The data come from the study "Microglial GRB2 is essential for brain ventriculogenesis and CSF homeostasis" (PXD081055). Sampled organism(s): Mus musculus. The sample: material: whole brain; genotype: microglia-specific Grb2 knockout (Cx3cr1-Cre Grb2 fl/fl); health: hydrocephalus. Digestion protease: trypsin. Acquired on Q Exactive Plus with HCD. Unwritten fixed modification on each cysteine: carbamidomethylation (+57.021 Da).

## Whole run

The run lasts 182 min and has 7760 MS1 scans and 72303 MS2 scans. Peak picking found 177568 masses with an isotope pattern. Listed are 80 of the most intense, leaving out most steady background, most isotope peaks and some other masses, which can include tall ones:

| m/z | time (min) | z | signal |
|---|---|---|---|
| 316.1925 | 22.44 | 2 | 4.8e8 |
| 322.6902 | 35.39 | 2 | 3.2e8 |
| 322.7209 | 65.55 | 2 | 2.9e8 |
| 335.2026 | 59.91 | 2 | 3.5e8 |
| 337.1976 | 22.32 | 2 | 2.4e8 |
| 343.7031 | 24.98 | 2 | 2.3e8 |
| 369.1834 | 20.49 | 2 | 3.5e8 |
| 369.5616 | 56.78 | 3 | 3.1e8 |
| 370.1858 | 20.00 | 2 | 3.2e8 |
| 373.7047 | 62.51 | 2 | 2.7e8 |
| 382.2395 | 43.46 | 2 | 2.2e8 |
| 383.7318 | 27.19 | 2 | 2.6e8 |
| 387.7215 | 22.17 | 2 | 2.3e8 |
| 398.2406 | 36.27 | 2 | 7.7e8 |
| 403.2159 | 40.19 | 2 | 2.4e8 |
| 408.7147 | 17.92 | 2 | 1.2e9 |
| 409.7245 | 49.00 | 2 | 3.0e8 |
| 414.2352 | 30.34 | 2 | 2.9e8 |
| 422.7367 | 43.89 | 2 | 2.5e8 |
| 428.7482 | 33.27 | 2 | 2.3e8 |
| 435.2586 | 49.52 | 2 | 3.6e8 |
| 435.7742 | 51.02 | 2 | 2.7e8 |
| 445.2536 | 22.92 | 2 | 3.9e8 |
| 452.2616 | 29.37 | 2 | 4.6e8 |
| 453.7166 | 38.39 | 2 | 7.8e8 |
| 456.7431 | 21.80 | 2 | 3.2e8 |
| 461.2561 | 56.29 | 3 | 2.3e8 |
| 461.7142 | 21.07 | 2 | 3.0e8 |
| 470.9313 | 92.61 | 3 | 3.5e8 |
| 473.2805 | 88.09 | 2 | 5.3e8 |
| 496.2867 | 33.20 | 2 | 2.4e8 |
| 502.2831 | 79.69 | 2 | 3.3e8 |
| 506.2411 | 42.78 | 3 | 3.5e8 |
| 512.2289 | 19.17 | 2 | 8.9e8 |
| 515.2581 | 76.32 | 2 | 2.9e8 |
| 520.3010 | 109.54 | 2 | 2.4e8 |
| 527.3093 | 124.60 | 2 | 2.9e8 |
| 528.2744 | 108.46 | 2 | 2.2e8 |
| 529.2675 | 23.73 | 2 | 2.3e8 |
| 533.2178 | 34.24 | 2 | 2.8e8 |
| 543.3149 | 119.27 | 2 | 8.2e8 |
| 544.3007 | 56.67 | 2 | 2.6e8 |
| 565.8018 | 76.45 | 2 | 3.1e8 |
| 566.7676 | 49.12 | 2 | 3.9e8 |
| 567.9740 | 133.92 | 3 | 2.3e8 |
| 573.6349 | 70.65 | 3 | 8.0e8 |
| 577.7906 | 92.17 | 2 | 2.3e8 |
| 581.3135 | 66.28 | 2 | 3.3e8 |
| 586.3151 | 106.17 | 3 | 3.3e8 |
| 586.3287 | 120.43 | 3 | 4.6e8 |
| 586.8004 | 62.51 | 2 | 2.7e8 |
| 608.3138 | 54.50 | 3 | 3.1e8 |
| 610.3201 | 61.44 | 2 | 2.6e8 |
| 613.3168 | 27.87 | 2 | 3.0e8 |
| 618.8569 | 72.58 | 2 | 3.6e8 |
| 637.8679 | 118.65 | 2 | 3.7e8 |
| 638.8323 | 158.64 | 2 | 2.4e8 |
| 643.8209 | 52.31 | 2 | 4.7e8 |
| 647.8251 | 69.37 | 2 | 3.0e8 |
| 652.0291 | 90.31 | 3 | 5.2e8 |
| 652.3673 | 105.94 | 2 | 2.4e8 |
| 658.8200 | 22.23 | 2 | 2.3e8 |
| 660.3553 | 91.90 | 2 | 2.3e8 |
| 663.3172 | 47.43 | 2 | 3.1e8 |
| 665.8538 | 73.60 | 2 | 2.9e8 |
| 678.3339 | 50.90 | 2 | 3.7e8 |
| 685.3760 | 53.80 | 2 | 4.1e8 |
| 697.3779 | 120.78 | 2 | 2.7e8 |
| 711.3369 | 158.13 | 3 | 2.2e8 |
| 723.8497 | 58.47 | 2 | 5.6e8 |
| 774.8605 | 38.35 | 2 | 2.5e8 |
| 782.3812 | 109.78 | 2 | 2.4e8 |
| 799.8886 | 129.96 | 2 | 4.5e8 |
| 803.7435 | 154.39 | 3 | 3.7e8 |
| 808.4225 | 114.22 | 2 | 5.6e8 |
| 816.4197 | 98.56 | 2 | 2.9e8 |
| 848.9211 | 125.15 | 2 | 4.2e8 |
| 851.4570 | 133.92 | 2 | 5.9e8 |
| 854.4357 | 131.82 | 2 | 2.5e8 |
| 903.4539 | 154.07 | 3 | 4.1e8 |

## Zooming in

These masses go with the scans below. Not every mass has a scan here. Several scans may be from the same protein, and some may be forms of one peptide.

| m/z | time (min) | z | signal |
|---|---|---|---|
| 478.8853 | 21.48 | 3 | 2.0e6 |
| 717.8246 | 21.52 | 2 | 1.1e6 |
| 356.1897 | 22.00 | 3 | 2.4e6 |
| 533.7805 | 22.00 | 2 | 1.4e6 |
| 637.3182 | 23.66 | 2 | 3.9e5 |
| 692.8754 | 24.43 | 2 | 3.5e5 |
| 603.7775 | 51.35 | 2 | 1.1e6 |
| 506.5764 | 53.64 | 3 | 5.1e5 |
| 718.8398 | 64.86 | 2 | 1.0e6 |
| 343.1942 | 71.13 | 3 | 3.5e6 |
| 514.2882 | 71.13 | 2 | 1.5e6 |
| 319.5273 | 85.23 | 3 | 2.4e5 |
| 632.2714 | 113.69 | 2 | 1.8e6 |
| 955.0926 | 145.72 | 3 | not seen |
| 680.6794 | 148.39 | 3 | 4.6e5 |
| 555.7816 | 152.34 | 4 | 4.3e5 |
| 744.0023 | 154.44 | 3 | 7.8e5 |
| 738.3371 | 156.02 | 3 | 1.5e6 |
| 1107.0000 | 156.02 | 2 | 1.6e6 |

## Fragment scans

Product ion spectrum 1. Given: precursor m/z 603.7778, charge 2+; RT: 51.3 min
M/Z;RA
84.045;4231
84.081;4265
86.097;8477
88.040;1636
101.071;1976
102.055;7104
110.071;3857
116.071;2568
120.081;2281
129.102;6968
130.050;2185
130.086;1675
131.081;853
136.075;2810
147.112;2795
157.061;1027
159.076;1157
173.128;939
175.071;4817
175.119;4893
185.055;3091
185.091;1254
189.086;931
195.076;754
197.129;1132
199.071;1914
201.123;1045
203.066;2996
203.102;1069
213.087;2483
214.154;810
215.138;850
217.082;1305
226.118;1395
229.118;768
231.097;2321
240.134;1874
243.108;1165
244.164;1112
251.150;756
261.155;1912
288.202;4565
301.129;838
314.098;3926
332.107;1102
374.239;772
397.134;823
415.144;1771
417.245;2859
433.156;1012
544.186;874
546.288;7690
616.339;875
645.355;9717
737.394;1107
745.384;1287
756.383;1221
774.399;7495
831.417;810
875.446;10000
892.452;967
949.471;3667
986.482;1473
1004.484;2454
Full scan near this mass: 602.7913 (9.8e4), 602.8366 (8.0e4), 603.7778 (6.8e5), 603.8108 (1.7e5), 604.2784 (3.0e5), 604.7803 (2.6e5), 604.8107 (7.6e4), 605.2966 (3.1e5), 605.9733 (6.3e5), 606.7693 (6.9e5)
Explained peaks: 175.12: y1 +R; 288.20: y2 +L; 417.25: y3 +E; 546.29: y4 +E; 645.36: y5 +V; 774.40: y6 +E; 875.45: y7 +T; 1004.48: y8 +E; 203.07: b2 +DS; 332.11: b3 +E; 433.16: b4 +T; 756.38: y6-H2O; 986.48: y8-H2O; 185.06: b2-H2O; 314.10: b3-H2O; 415.14: b4-H2O; 544.19: b5-H2O; 88.04: a1; 175.07: a2; 189.09: int(SE-CO); 199.07: int(SE-H2O); 201.12: int(EV-CO); 203.10: int(ET-CO); 213.09: int(ET-H2O); 217.08: int(SE); 229.12: int(EV); 231.10: int(ET); 84.05: E-H2O immonium; 86.10: L/I immonium; 102.06: E immonium
Candidate: DSETEVEELR
Posterior probability: 0.99
Other candidates: n/a
From: Oxidation resistance protein 1 (Oxr1, Q4KMM3)
Apparently also in the isolation window: GTVGFENQINK [z=2] - 147.11: y1; 159.08: b2; 261.16: y2; 374.24: y3; 616.34: y5; 745.38: y6; 892.45: y7; 949.47: y8

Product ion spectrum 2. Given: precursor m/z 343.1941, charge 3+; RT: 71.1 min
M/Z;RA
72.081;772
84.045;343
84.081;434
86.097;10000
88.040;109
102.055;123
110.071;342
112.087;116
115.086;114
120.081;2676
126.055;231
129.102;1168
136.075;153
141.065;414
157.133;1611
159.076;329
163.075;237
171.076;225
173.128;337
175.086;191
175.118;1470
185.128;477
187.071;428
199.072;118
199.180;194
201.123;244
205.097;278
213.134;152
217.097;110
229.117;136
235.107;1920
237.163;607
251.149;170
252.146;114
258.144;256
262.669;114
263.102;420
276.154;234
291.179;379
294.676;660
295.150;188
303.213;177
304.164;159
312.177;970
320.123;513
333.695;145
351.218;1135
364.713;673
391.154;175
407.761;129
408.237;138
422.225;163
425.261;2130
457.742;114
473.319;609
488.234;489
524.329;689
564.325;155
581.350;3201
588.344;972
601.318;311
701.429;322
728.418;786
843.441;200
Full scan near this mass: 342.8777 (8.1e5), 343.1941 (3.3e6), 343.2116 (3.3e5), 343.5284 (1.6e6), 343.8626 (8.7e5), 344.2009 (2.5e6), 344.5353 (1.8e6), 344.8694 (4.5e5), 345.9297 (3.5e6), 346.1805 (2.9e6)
Explained peaks: 175.12: y1 +R; 312.18: y2 +H; 425.26: y3 +L; 213.13: y3 2+; 524.33: y4 +V; 262.67: y4 2+; 581.35: y5 +G; 291.18: y5 2+; 728.42: y6 +F; 364.71: y6 2+; 843.44: y7 +D; 422.23: y7 2+; 457.74: y8 2+ +A; 185.13: b2 +LA; 295.15: y2-NH3; 408.24: y3-NH3; 564.33: y5-NH3; 157.13: a2; 159.08: int(AD-CO); 187.07: int(AD); 205.10: int(FG); 235.11: int(DF-CO); 251.15: int(LH); 263.10: int(DF); 304.16: int(FGV); 320.12: int(DFG); 72.08: V immonium; 86.10: L/I immonium; 88.04: D immonium; 110.07: H immonium; 112.09: R-NH3 immonium; 120.08: F immonium
Candidate: LADFGVLHR
Posterior probability: 0.99
Other candidates: n/a
From: Threonine--tRNA ligase 1, cytoplasmic (Tars1, Q9D0R2)

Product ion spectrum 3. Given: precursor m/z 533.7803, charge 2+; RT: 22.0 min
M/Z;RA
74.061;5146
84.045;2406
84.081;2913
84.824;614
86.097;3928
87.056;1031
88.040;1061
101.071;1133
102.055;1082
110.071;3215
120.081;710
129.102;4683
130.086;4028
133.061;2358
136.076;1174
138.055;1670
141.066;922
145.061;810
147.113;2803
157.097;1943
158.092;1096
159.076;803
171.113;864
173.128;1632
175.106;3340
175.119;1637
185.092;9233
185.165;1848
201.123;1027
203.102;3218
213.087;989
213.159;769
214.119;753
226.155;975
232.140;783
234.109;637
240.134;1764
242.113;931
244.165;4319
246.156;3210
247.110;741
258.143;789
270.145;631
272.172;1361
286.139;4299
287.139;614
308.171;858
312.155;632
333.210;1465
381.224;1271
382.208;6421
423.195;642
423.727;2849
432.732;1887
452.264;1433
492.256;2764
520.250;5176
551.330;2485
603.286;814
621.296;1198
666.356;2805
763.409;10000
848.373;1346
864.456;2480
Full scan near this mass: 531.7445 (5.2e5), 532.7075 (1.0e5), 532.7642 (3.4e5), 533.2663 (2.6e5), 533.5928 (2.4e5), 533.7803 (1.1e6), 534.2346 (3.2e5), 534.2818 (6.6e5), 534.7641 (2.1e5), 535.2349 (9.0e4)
Explained peaks: 147.11: y1 +K; 244.17: y2 +P; 381.22: y3 +H; 452.26: y4 +A; 551.33: y5 +V; 666.36: y6 +D; 763.41: y7 +P; 382.21: y7 2+; 864.46: y8 +T; 432.73: y8 2+; 203.10: b2 +TT; 129.10: y1-H2O; 130.09: y1-NH3; 226.16: y2-H2O; 423.73: y8-H2O 2+; 185.09: b2-H2O; 286.14: b3-H2O; 74.06: a1; 175.11: a2; 171.11: int(VA); 213.09: int(PD); 308.17: int(VAH); 312.16: int(PDV); 423.20: int(DVAH); 520.25: int(PDVAH); 84.08: K-NH3 immonium; 88.04: D immonium; 110.07: H immonium
Candidate: TTTPDVAHPK
Posterior probability: 0.99
Other candidates: n/a
From: Oxidation resistance protein 1 (Oxr1, Q4KMM3)

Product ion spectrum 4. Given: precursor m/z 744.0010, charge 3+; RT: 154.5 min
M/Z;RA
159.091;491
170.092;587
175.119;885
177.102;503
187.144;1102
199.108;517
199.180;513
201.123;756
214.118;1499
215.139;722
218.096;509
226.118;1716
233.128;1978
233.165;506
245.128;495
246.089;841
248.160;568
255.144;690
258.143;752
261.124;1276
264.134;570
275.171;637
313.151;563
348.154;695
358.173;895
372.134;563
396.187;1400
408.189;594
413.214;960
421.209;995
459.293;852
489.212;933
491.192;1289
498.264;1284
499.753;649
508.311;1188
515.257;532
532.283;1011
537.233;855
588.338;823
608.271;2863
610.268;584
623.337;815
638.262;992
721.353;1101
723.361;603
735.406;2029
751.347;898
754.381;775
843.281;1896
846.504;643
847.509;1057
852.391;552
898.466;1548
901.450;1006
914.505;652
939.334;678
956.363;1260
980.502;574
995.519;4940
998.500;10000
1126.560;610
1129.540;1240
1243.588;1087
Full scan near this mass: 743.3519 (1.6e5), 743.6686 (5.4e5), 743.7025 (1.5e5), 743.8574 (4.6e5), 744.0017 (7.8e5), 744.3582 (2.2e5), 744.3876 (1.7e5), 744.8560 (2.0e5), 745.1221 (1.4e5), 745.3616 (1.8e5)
Explained peaks: 275.17: y2 +QK; 459.29: y4 +AI; 588.34: y5 +E; 735.41: y6 +F; 898.47: y7 +Y; 995.52: y8 +P; 498.26: y8 2+; 1126.56: y9 +M; 843.28: b7; 956.36: b8 +L; 258.14: y2-NH3; 939.33: b8-NH3; 348.15: int(FEA); 408.19: int(PYF); 537.23: int(PYFE); 608.27: int(PYFEA); 721.35: int(PYFEAI)
Candidate: M(ox)SNYDTDLFMPYFEAIQK with an M+1 precursor
Posterior probability: 0.99
Other candidates: n/a
From: Alanine--tRNA ligase, cytoplasmic (Aars1, Q8BGQ7)

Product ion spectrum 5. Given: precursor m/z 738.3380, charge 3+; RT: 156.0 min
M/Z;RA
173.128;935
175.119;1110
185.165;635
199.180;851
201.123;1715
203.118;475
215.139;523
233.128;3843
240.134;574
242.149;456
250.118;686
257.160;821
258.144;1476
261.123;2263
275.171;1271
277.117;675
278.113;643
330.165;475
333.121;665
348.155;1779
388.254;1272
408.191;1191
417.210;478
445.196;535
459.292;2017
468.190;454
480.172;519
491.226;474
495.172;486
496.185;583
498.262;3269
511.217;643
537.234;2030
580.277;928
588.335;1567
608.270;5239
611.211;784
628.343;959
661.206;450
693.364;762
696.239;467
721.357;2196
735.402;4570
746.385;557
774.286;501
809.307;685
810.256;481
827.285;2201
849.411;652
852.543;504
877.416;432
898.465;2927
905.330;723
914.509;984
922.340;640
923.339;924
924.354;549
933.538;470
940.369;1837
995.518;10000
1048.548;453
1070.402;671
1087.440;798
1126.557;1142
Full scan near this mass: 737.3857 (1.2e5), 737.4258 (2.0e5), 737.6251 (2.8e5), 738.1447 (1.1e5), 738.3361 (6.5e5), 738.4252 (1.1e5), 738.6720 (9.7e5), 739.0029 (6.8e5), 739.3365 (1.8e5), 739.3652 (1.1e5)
Explained peaks: 275.17: y2 +QK; 388.25: y3 +I; 459.29: y4 +A; 588.34: y5 +E; 735.40: y6 +F; 898.47: y7 +Y; 995.52: y8 +P; 498.26: y8 2+; 1126.56: y9 +M; 333.12: b3 +MSN; 496.19: b4 +Y; 611.21: b5 +D; 827.29: b7 +TD; 940.37: b8 +L; 1087.44: b9 +F; 257.16: y2-H2O; 258.14: y2-NH3; 810.26: b7-NH3; 923.34: b8-NH3; 1070.40: b9-NH3; 468.19: a4; 233.13: int(PY-CO); 242.15: int(IQ); 250.12: int(NY-CO); 261.12: int(PY); 277.12: int(FE); 278.11: int(NY); 330.17: int(TDL); 348.16: int(FEA); 408.19: int(PYF); 480.17: int(SNYD); 495.17: int(YDTD); 511.22: int(YFEA); 537.23: int(PYFE); 608.27: int(PYFEA); 721.36: int(PYFEAI)
Candidate: MSNYDTDLFMPYFEAIQK
Posterior probability: 0.99
Other candidates: n/a
From: Alanine--tRNA ligase, cytoplasmic (Aars1, Q8BGQ7)

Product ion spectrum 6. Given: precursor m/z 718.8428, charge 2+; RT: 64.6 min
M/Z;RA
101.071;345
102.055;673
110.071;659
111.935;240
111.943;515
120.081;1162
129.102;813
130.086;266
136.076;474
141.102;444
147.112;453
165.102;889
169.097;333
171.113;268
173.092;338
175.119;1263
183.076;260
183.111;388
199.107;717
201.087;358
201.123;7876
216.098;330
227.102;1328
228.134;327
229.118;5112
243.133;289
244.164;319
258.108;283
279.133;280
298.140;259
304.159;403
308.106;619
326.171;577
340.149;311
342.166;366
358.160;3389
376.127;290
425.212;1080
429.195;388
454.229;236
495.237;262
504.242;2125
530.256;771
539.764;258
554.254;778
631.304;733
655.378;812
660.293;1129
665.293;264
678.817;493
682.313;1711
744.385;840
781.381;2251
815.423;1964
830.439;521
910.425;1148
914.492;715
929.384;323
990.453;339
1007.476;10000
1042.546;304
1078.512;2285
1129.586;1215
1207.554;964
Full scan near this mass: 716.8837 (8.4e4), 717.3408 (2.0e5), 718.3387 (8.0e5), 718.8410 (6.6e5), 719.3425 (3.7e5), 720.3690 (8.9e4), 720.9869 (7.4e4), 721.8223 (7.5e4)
Explained peaks: 175.12: y1 +R; 304.16: y2 +E; 530.26: y4 +PE; 631.30: y5 +T; 744.39: y6 +L; 815.42: y7 +A; 914.49: y8 +V; 1042.55: y9 +Q; 1129.59: y10 +S; 308.11: b2 +FC; 101.07: Q immonium; 102.06: E immonium; 120.08: F immonium
Candidate: FCSQVALTPEER
Posterior probability: 0.90
Other candidates: n/a
From: VPS9 domain-containing protein 1 (Vps9d1, Q8C190)

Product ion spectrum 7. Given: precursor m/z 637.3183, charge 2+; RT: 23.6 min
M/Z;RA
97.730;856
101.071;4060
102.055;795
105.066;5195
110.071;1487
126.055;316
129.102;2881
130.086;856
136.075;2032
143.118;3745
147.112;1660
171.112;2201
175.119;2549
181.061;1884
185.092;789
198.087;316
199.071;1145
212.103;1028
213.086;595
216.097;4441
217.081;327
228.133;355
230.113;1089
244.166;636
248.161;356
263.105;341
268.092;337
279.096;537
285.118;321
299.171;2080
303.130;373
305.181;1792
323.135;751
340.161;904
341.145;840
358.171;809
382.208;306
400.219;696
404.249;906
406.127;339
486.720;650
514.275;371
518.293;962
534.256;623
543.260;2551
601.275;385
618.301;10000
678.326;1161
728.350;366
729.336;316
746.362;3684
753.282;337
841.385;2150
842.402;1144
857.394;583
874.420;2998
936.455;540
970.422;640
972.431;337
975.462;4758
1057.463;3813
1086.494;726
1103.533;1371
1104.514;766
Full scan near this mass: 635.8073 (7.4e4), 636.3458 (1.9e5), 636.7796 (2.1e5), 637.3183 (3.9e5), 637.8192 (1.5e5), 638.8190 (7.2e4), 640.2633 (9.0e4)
Explained peaks: 175.12: y1 +R; 618.30: y5; 746.36: y6 +Q; 874.42: y7 +Q; 975.46: y8 +T; 1103.53: y9 +Q; 171.11: b2 +AV; 299.17: b3 +Q; 400.22: b4 +T; 601.28: y5-NH3; 728.35: y6-H2O; 729.34: y6-NH3; 857.39: y7-NH3; 1086.49: y9-NH3; 543.26: y9-H2O 2+; 382.21: b4-H2O; 143.12: a2; 212.10: int(QT-H2O); 228.13: int(VQ); 230.11: int(QT); 340.16: int(QTQ-H2O); 358.17: int(QTQ); 101.07: Q immonium
Candidate: AVQTQQPCSVR
Posterior probability: 0.99
Other candidates: n/a
From: Serine/threonine-protein kinase WNK2 (Wnk2, Q3UH66)

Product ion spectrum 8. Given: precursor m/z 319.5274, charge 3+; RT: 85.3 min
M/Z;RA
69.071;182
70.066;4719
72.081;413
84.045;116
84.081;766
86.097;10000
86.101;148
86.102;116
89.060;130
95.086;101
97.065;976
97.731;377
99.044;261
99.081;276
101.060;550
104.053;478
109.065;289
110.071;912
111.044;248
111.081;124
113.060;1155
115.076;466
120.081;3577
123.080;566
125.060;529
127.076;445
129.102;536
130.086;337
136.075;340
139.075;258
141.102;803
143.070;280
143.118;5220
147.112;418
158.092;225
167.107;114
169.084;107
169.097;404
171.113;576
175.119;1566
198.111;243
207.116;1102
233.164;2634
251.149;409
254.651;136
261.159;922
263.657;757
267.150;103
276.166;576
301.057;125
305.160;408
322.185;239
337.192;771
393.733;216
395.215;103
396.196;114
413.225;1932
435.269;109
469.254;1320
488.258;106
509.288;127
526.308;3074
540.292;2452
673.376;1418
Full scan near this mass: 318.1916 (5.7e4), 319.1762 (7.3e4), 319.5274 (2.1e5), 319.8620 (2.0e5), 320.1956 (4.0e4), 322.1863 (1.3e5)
Explained peaks: 175.12: y1 +R; 276.17: y2 +T; 413.23: y3 +H; 207.12: y3 2+; 526.31: y4 +L; 263.66: y4 2+; 673.38: y5 +F; 337.19: y5 2+; 393.73: y6 2+ +L; 171.11: b2 +GL; 158.09: y1-NH3; 395.22: y3-H2O; 396.20: y3-NH3; 198.11: y3-H2O 2+; 254.65: y4-H2O 2+; 143.12: a2; 233.16: int(LF-CO); 251.15: int(LH); 261.16: int(LF); 86.10: L/I immonium; 110.07: H immonium; 120.08: F immonium
Candidate: GLLFLHTR
Posterior probability: 0.99
Other candidates: n/a
From: Serine/threonine-protein kinase WNK2 (Wnk2, Q3UH66)

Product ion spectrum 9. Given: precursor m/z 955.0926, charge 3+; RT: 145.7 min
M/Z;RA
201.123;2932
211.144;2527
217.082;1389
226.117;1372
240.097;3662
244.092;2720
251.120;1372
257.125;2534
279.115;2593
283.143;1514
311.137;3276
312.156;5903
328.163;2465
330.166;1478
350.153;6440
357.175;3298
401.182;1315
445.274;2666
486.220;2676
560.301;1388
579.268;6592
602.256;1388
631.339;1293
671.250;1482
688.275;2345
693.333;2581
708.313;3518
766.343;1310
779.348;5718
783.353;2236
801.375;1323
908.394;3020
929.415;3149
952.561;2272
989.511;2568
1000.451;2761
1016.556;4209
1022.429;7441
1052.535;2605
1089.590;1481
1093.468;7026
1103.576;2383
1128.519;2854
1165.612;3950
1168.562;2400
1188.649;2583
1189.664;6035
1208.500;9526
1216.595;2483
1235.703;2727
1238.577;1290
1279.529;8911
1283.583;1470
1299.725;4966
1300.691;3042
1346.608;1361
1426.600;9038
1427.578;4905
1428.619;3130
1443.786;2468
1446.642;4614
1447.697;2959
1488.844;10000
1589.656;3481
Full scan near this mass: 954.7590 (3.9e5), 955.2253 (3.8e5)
Explained peaks: nothing assigned
Candidate: no reliable match

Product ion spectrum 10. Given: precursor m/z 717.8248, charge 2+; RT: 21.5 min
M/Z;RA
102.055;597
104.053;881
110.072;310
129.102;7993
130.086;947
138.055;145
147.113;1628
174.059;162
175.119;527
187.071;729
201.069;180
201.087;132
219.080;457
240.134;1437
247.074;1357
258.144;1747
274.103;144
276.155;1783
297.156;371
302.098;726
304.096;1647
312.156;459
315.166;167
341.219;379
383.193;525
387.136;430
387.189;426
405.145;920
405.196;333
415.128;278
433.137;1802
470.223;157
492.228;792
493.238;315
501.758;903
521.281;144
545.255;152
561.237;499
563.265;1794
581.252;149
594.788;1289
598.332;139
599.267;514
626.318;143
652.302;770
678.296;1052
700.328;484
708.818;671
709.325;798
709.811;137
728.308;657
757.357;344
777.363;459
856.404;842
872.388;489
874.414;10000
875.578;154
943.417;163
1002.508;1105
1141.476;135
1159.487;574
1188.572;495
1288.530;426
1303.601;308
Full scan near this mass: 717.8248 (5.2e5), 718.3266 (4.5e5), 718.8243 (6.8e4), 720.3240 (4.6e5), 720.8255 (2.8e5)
Explained peaks: 147.11: y1 +K; 276.16: y2 +E; 405.20: y3 +E; 492.23: y4 +S; 563.27: y5 +A; 678.30: y6 +D; 777.36: y7 +V; 874.41: y8 +P; 1002.51: y9 +K; 501.76: y9 2+; 1188.57: y11 +GE; 594.79: y11 2+; 1303.60: y12 +D; 652.30: y12 2+; 247.07: b2 +MD; 304.10: b3 +G; 433.14: b4 +E; 561.24: b5 +K; 757.36: b7 +PV; 872.39: b8 +D; 943.42: b9 +A; 1159.49: b11 +SE; 1288.53: b12 +E; 129.10: y1-H2O; 130.09: y1-NH3; 258.14: y2-H2O; 387.19: y3-H2O; 545.26: y5-H2O; 856.40: y8-H2O; 493.24: y9-NH3 2+; 415.13: b4-H2O; 1141.48: b11-H2O; 219.08: a2; 405.15: a4; 708.82: parent-H2O 2+; 187.07: int(GE); 274.10: int(DAS); 297.16: int(GEK-H2O); 302.10: int(DGE); 312.16: int(PVD); 315.17: int(GEK); 383.19: int(PVDA); 470.22: int(PVDAS); 599.27: int(PVDASE); 102.06: E immonium; 104.05: M immonium; 709.33: parent-H2O 2+ isotope
Candidate: MDGEKPVDASEEK
Posterior probability: 0.99
Other candidates: n/a
From: Threonine--tRNA ligase 1, cytoplasmic (Tars1, Q9D0R2)

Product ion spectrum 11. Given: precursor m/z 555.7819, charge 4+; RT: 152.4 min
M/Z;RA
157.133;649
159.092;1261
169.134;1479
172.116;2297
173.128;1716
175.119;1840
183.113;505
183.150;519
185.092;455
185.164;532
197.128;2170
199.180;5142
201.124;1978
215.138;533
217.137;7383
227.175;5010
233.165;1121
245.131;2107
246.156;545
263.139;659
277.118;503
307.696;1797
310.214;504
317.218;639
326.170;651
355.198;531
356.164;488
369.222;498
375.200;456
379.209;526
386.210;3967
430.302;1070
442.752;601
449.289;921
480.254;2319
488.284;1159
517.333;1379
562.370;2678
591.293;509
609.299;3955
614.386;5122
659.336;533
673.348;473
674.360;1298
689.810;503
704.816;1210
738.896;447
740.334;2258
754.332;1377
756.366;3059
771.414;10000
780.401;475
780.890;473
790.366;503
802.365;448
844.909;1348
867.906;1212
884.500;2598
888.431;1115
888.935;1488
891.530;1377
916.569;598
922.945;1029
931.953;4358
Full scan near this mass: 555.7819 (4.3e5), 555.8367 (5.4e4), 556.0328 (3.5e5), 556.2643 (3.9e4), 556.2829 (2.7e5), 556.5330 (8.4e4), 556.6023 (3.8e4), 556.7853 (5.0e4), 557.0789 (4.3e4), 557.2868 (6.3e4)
Explained peaks: 317.22: y3 +GLK; 430.30: y4 +L; 517.33: y5 +S; 614.39: y6 +P; 307.70: y6 2+; 780.40: y14 2+; 844.91: y15 2+ +E; 888.43: y16 2+ +S; 931.95: y17 2+ +S; 659.34: y18 3+ +I; 245.13: b2 +ML; 754.33: b13 2+; 922.95: y17-H2O 2+; 217.14: a2; 355.20: int(AVPS); 159.09: W immonium; 888.94: y16 2+ isotope
Candidate: MLISSEDVLHSWAVPSLGLK plus a calcium ion in place of two protons (+37.947 Da), site not determined
Posterior probability: 0.90
Other candidates: n/a
From: Cytochrome c oxidase subunit 2 (Mtco2, P00405)

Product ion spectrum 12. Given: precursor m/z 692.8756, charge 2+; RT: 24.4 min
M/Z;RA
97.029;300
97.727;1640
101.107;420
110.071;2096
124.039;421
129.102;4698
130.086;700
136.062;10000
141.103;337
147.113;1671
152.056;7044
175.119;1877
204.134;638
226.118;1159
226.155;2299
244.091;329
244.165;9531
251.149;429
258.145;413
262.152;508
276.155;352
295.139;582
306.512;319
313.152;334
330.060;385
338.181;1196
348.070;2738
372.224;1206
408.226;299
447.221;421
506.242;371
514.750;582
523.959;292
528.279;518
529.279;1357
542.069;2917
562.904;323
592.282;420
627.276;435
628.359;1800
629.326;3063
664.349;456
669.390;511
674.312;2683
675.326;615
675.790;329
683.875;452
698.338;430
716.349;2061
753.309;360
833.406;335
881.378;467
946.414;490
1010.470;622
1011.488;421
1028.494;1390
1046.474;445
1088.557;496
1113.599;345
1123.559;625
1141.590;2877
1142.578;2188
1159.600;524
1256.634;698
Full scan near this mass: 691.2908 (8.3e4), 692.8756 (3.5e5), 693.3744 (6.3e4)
Explained peaks: 147.11: y1 +K; 244.17: y2 +P; 669.39: y6; 1088.56: y11; 1159.60: y12 +A; 1256.63: y13 +P; 226.16: b2 +KP; 716.35: b8; 1028.49: b11 +PQS; 514.75: b11 2+; 1141.59: b12 +I; 129.10: y1-H2O; 130.09: y1-NH3; 1142.58: y12-NH3; 698.34: b8-H2O; 1011.49: b11-NH3; 506.24: b11-NH3 2+; 1123.56: b12-H2O; 101.11: a1; 683.88: parent-H2O 2+; 295.14: int(PQS-H2O); 313.15: int(PQS)
Candidate: KPASSSSAPQSIPK
Posterior probability: 0.99
Other candidates: n/a
From: Enhancer of mRNA-decapping protein 3 (Edc3, Q8K2D3)

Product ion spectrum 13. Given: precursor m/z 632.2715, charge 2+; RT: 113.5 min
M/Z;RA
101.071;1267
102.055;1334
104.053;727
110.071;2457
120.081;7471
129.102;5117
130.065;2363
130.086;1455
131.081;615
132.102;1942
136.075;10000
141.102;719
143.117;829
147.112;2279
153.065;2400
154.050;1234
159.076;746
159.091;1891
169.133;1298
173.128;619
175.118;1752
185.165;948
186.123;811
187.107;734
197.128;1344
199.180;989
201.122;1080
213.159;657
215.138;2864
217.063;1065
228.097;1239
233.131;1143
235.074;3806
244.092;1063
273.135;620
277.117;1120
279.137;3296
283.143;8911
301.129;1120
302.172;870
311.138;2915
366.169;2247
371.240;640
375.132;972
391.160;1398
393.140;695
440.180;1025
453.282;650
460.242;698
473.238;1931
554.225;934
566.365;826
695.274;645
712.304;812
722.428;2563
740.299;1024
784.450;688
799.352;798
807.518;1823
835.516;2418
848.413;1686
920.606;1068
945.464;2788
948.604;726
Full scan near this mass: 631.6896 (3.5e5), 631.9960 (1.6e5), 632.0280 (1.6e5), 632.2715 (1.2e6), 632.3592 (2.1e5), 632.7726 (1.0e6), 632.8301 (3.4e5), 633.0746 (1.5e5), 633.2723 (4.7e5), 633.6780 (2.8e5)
Explained peaks: 132.10: y1 +I; 279.14: y2 +M(ox); 366.17: y3 +S; 311.14: b2 +YF; 440.18: b3 +E; 554.23: b4 +N; 740.30: b5 +W; 215.14: y2-CH4SO; 302.17: y3-CH4SO; 460.24: y5-CH4SO; 283.14: a2; 712.30: a5; 391.16: int(FEN); 393.14: int(SASM(ox)); 102.06: E immonium; 104.05: M immonium; 120.08: F immonium; 136.08: Y immonium; 159.09: W immonium
Candidate: YFENWSASM(ox)I
Posterior probability: 0.99
Other candidates: n/a
From: Cytochrome c oxidase subunit 2 (Mtco2, P00405)

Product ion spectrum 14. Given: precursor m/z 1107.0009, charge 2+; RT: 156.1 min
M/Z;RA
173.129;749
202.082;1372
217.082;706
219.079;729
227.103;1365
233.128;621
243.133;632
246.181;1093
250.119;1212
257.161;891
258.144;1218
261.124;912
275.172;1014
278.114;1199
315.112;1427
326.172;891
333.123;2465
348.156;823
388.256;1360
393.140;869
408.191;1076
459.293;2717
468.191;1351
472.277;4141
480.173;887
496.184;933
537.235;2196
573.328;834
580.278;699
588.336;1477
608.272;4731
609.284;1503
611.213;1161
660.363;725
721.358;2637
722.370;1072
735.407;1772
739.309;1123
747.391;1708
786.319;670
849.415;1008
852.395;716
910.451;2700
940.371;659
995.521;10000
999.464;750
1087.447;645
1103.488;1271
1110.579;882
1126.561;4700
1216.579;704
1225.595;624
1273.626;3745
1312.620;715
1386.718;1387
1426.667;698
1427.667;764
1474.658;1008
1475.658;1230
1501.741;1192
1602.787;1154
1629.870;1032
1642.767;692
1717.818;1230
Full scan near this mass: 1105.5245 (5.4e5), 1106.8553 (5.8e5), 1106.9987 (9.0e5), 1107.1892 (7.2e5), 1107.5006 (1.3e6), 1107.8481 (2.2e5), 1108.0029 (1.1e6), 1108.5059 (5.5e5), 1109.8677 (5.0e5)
Same neutral mass as scan 5, in a different charge state and at about the same time. The peaks in common include that scan's b9, y2, y3, y4, y5, y6, y8 and y9.
Explained peaks: 275.17: y2 +QK; 388.26: y3 +I; 459.29: y4 +A; 588.34: y5 +E; 735.41: y6 +F; 995.52: y8 +PY; 1126.56: y9 +M; 1273.63: y10 +F; 1386.72: y11 +L; 1501.74: y12 +D; 1602.79: y13 +T; 1717.82: y14 +D; 219.08: b2 +MS; 333.12: b3 +N; 496.18: b4 +Y; 611.21: b5 +D; 940.37: b8 +TDL; 1087.45: b9 +F; 257.16: y2-H2O; 258.14: y2-NH3; 315.11: b3-H2O; 468.19: a4; 202.08: int(SN); 217.08: int(DT); 233.13: int(PY-CO); 250.12: int(NY-CO); 261.12: int(PY); 278.11: int(NY); 348.16: int(FEA); 393.14: int(NYD); 408.19: int(PYF); 480.17: int(SNYD); 537.24: int(PYFE); 608.27: int(PYFEA); 721.36: int(PYFEAI)
Candidate: MSNYDTDLFMPYFEAIQK
Posterior probability: 0.99
Other candidates: n/a
From: Alanine--tRNA ligase, cytoplasmic (Aars1, Q8BGQ7)

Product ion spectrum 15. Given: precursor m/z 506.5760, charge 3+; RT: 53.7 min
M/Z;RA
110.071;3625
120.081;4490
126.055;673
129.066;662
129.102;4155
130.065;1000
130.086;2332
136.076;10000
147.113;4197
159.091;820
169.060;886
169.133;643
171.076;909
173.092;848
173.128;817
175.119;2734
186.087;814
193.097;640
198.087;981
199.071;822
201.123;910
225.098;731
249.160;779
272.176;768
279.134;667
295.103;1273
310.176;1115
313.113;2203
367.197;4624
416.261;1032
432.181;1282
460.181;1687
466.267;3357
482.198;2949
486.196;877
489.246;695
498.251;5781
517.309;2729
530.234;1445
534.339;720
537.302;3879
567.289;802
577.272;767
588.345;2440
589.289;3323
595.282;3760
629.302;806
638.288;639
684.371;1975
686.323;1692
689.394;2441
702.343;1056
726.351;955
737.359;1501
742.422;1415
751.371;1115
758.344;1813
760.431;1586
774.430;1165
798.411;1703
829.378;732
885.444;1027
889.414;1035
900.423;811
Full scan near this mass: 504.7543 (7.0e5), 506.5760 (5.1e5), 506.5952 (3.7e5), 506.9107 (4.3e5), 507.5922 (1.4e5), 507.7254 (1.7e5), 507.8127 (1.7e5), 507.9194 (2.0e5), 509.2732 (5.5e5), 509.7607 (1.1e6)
Explained peaks: 175.12: y1 +R; 589.29: y5; 726.35: y6 +H; 889.41: y7 +Y; 186.09: b2 +GQ; 530.23: b5 +GWT; 629.30: b6 +V; 169.06: b2-NH3; 225.10: b3-H2O; 110.07: H immonium; 136.08: Y immonium; 159.09: W immonium
Candidate: GQGWTVYHPTSER
Posterior probability: 0.99
Other candidates: n/a
From: Serine/threonine-protein kinase WNK2 (Wnk2, Q3UH66)

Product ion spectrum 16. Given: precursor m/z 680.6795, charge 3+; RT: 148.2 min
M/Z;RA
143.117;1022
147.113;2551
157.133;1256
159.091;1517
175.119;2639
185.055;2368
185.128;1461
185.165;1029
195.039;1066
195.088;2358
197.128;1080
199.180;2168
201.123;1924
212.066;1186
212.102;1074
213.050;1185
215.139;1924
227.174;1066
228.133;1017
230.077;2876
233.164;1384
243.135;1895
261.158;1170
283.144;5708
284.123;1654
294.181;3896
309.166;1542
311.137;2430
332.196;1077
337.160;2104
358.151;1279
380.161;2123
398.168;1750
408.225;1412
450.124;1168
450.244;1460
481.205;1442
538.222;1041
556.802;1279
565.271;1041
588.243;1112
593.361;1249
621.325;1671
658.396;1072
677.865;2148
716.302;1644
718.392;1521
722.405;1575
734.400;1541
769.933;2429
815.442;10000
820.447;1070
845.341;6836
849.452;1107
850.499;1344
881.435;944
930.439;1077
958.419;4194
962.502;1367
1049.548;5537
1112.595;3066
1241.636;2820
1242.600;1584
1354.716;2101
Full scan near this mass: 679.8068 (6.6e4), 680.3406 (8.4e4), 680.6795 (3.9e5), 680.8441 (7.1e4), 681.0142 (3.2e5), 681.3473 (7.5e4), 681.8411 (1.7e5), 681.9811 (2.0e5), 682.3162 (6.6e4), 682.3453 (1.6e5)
Explained peaks: 147.11: y1 +K; 294.18: y2 +F; 197.13: y3 2+ +V; 593.36: y5 +LS; 722.41: y6 +E; 850.50: y7 +K; 1112.60: y9 +FD; 556.80: y9 2+; 1241.64: y10 +E; 621.33: y10 2+; 1354.72: y11 +L; 677.87: y11 2+; 734.40: y12 2+ +L; 769.93: y13 2+ +A; 820.45: y14 2+ +T; 230.08: b2 +DN; 212.07: b2-H2O; 213.05: b2-NH3
Candidate: DNNGTALLEFDKELSVFK
Posterior probability: 0.99
Other candidates: n/a
From: Inositol polyphosphate-5-phosphatase A (Inpp5a, Q7TNC9)

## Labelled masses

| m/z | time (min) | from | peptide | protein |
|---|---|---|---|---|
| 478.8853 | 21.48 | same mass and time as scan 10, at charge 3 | MDGEKPVDASEEK | Tars1 |
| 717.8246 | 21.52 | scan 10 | MDGEKPVDASEEK | Tars1 |
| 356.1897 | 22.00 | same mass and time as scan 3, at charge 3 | TTTPDVAHPK | Oxr1 |
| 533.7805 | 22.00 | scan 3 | TTTPDVAHPK | Oxr1 |
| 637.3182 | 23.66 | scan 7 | AVQTQQPCSVR | Wnk2 |
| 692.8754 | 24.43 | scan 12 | KPASSSSAPQSIPK | Edc3 |
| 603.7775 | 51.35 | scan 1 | DSETEVEELR | Oxr1 |
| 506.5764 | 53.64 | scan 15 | GQGWTVYHPTSER | Wnk2 |
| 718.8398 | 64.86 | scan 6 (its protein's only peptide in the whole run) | FCSQVALTPEER | Vps9d1 (rests on one peptide) |
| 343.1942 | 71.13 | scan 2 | LADFGVLHR | Tars1 |
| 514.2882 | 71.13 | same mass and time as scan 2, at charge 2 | LADFGVLHR | Tars1 |
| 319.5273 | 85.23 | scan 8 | GLLFLHTR | Wnk2 |
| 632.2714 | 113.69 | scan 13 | YFENWSASM(ox)I | Mtco2 |
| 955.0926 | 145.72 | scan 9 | not assigned | - |
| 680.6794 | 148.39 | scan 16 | DNNGTALLEFDKELSVFK | Inpp5a |
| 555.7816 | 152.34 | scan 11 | MLISSEDVLHSWAVPSLGLK and a calcium ion in place of two protons (+37.947 Da), position not fixed by the fragments | Mtco2 |
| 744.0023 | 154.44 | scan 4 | M(ox)SNYDTDLFMPYFEAIQK with an M+1 precursor | Aars1 |
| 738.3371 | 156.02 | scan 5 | MSNYDTDLFMPYFEAIQK | Aars1 |
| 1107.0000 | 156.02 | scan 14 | MSNYDTDLFMPYFEAIQK | Aars1 |

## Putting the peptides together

- Scans 1 and 3: 2 peptides of Oxidation resistance protein 1 (Oxr1, Q4KMM3). These scans cover residues 174-183 and 487-496 of its 866 residues.
- Scans 2 and 10: 2 peptides of Threonine--tRNA ligase 1, cytoplasmic (Tars1, Q9D0R2). These scans cover residues 13-25 and 433-441 of its 722 residues.
- Scans 7, 8 and 15: 3 peptides of Serine/threonine-protein kinase WNK2 (Wnk2, Q3UH66). These scans cover residues 308-315, 1939-1949 and 1969-1981 of its 2149 residues.
- Scans 11 and 13: 2 peptides of Cytochrome c oxidase subunit 2 (Mtco2, P00405). These scans cover residues 152-171 and 218-227 of its 227 residues.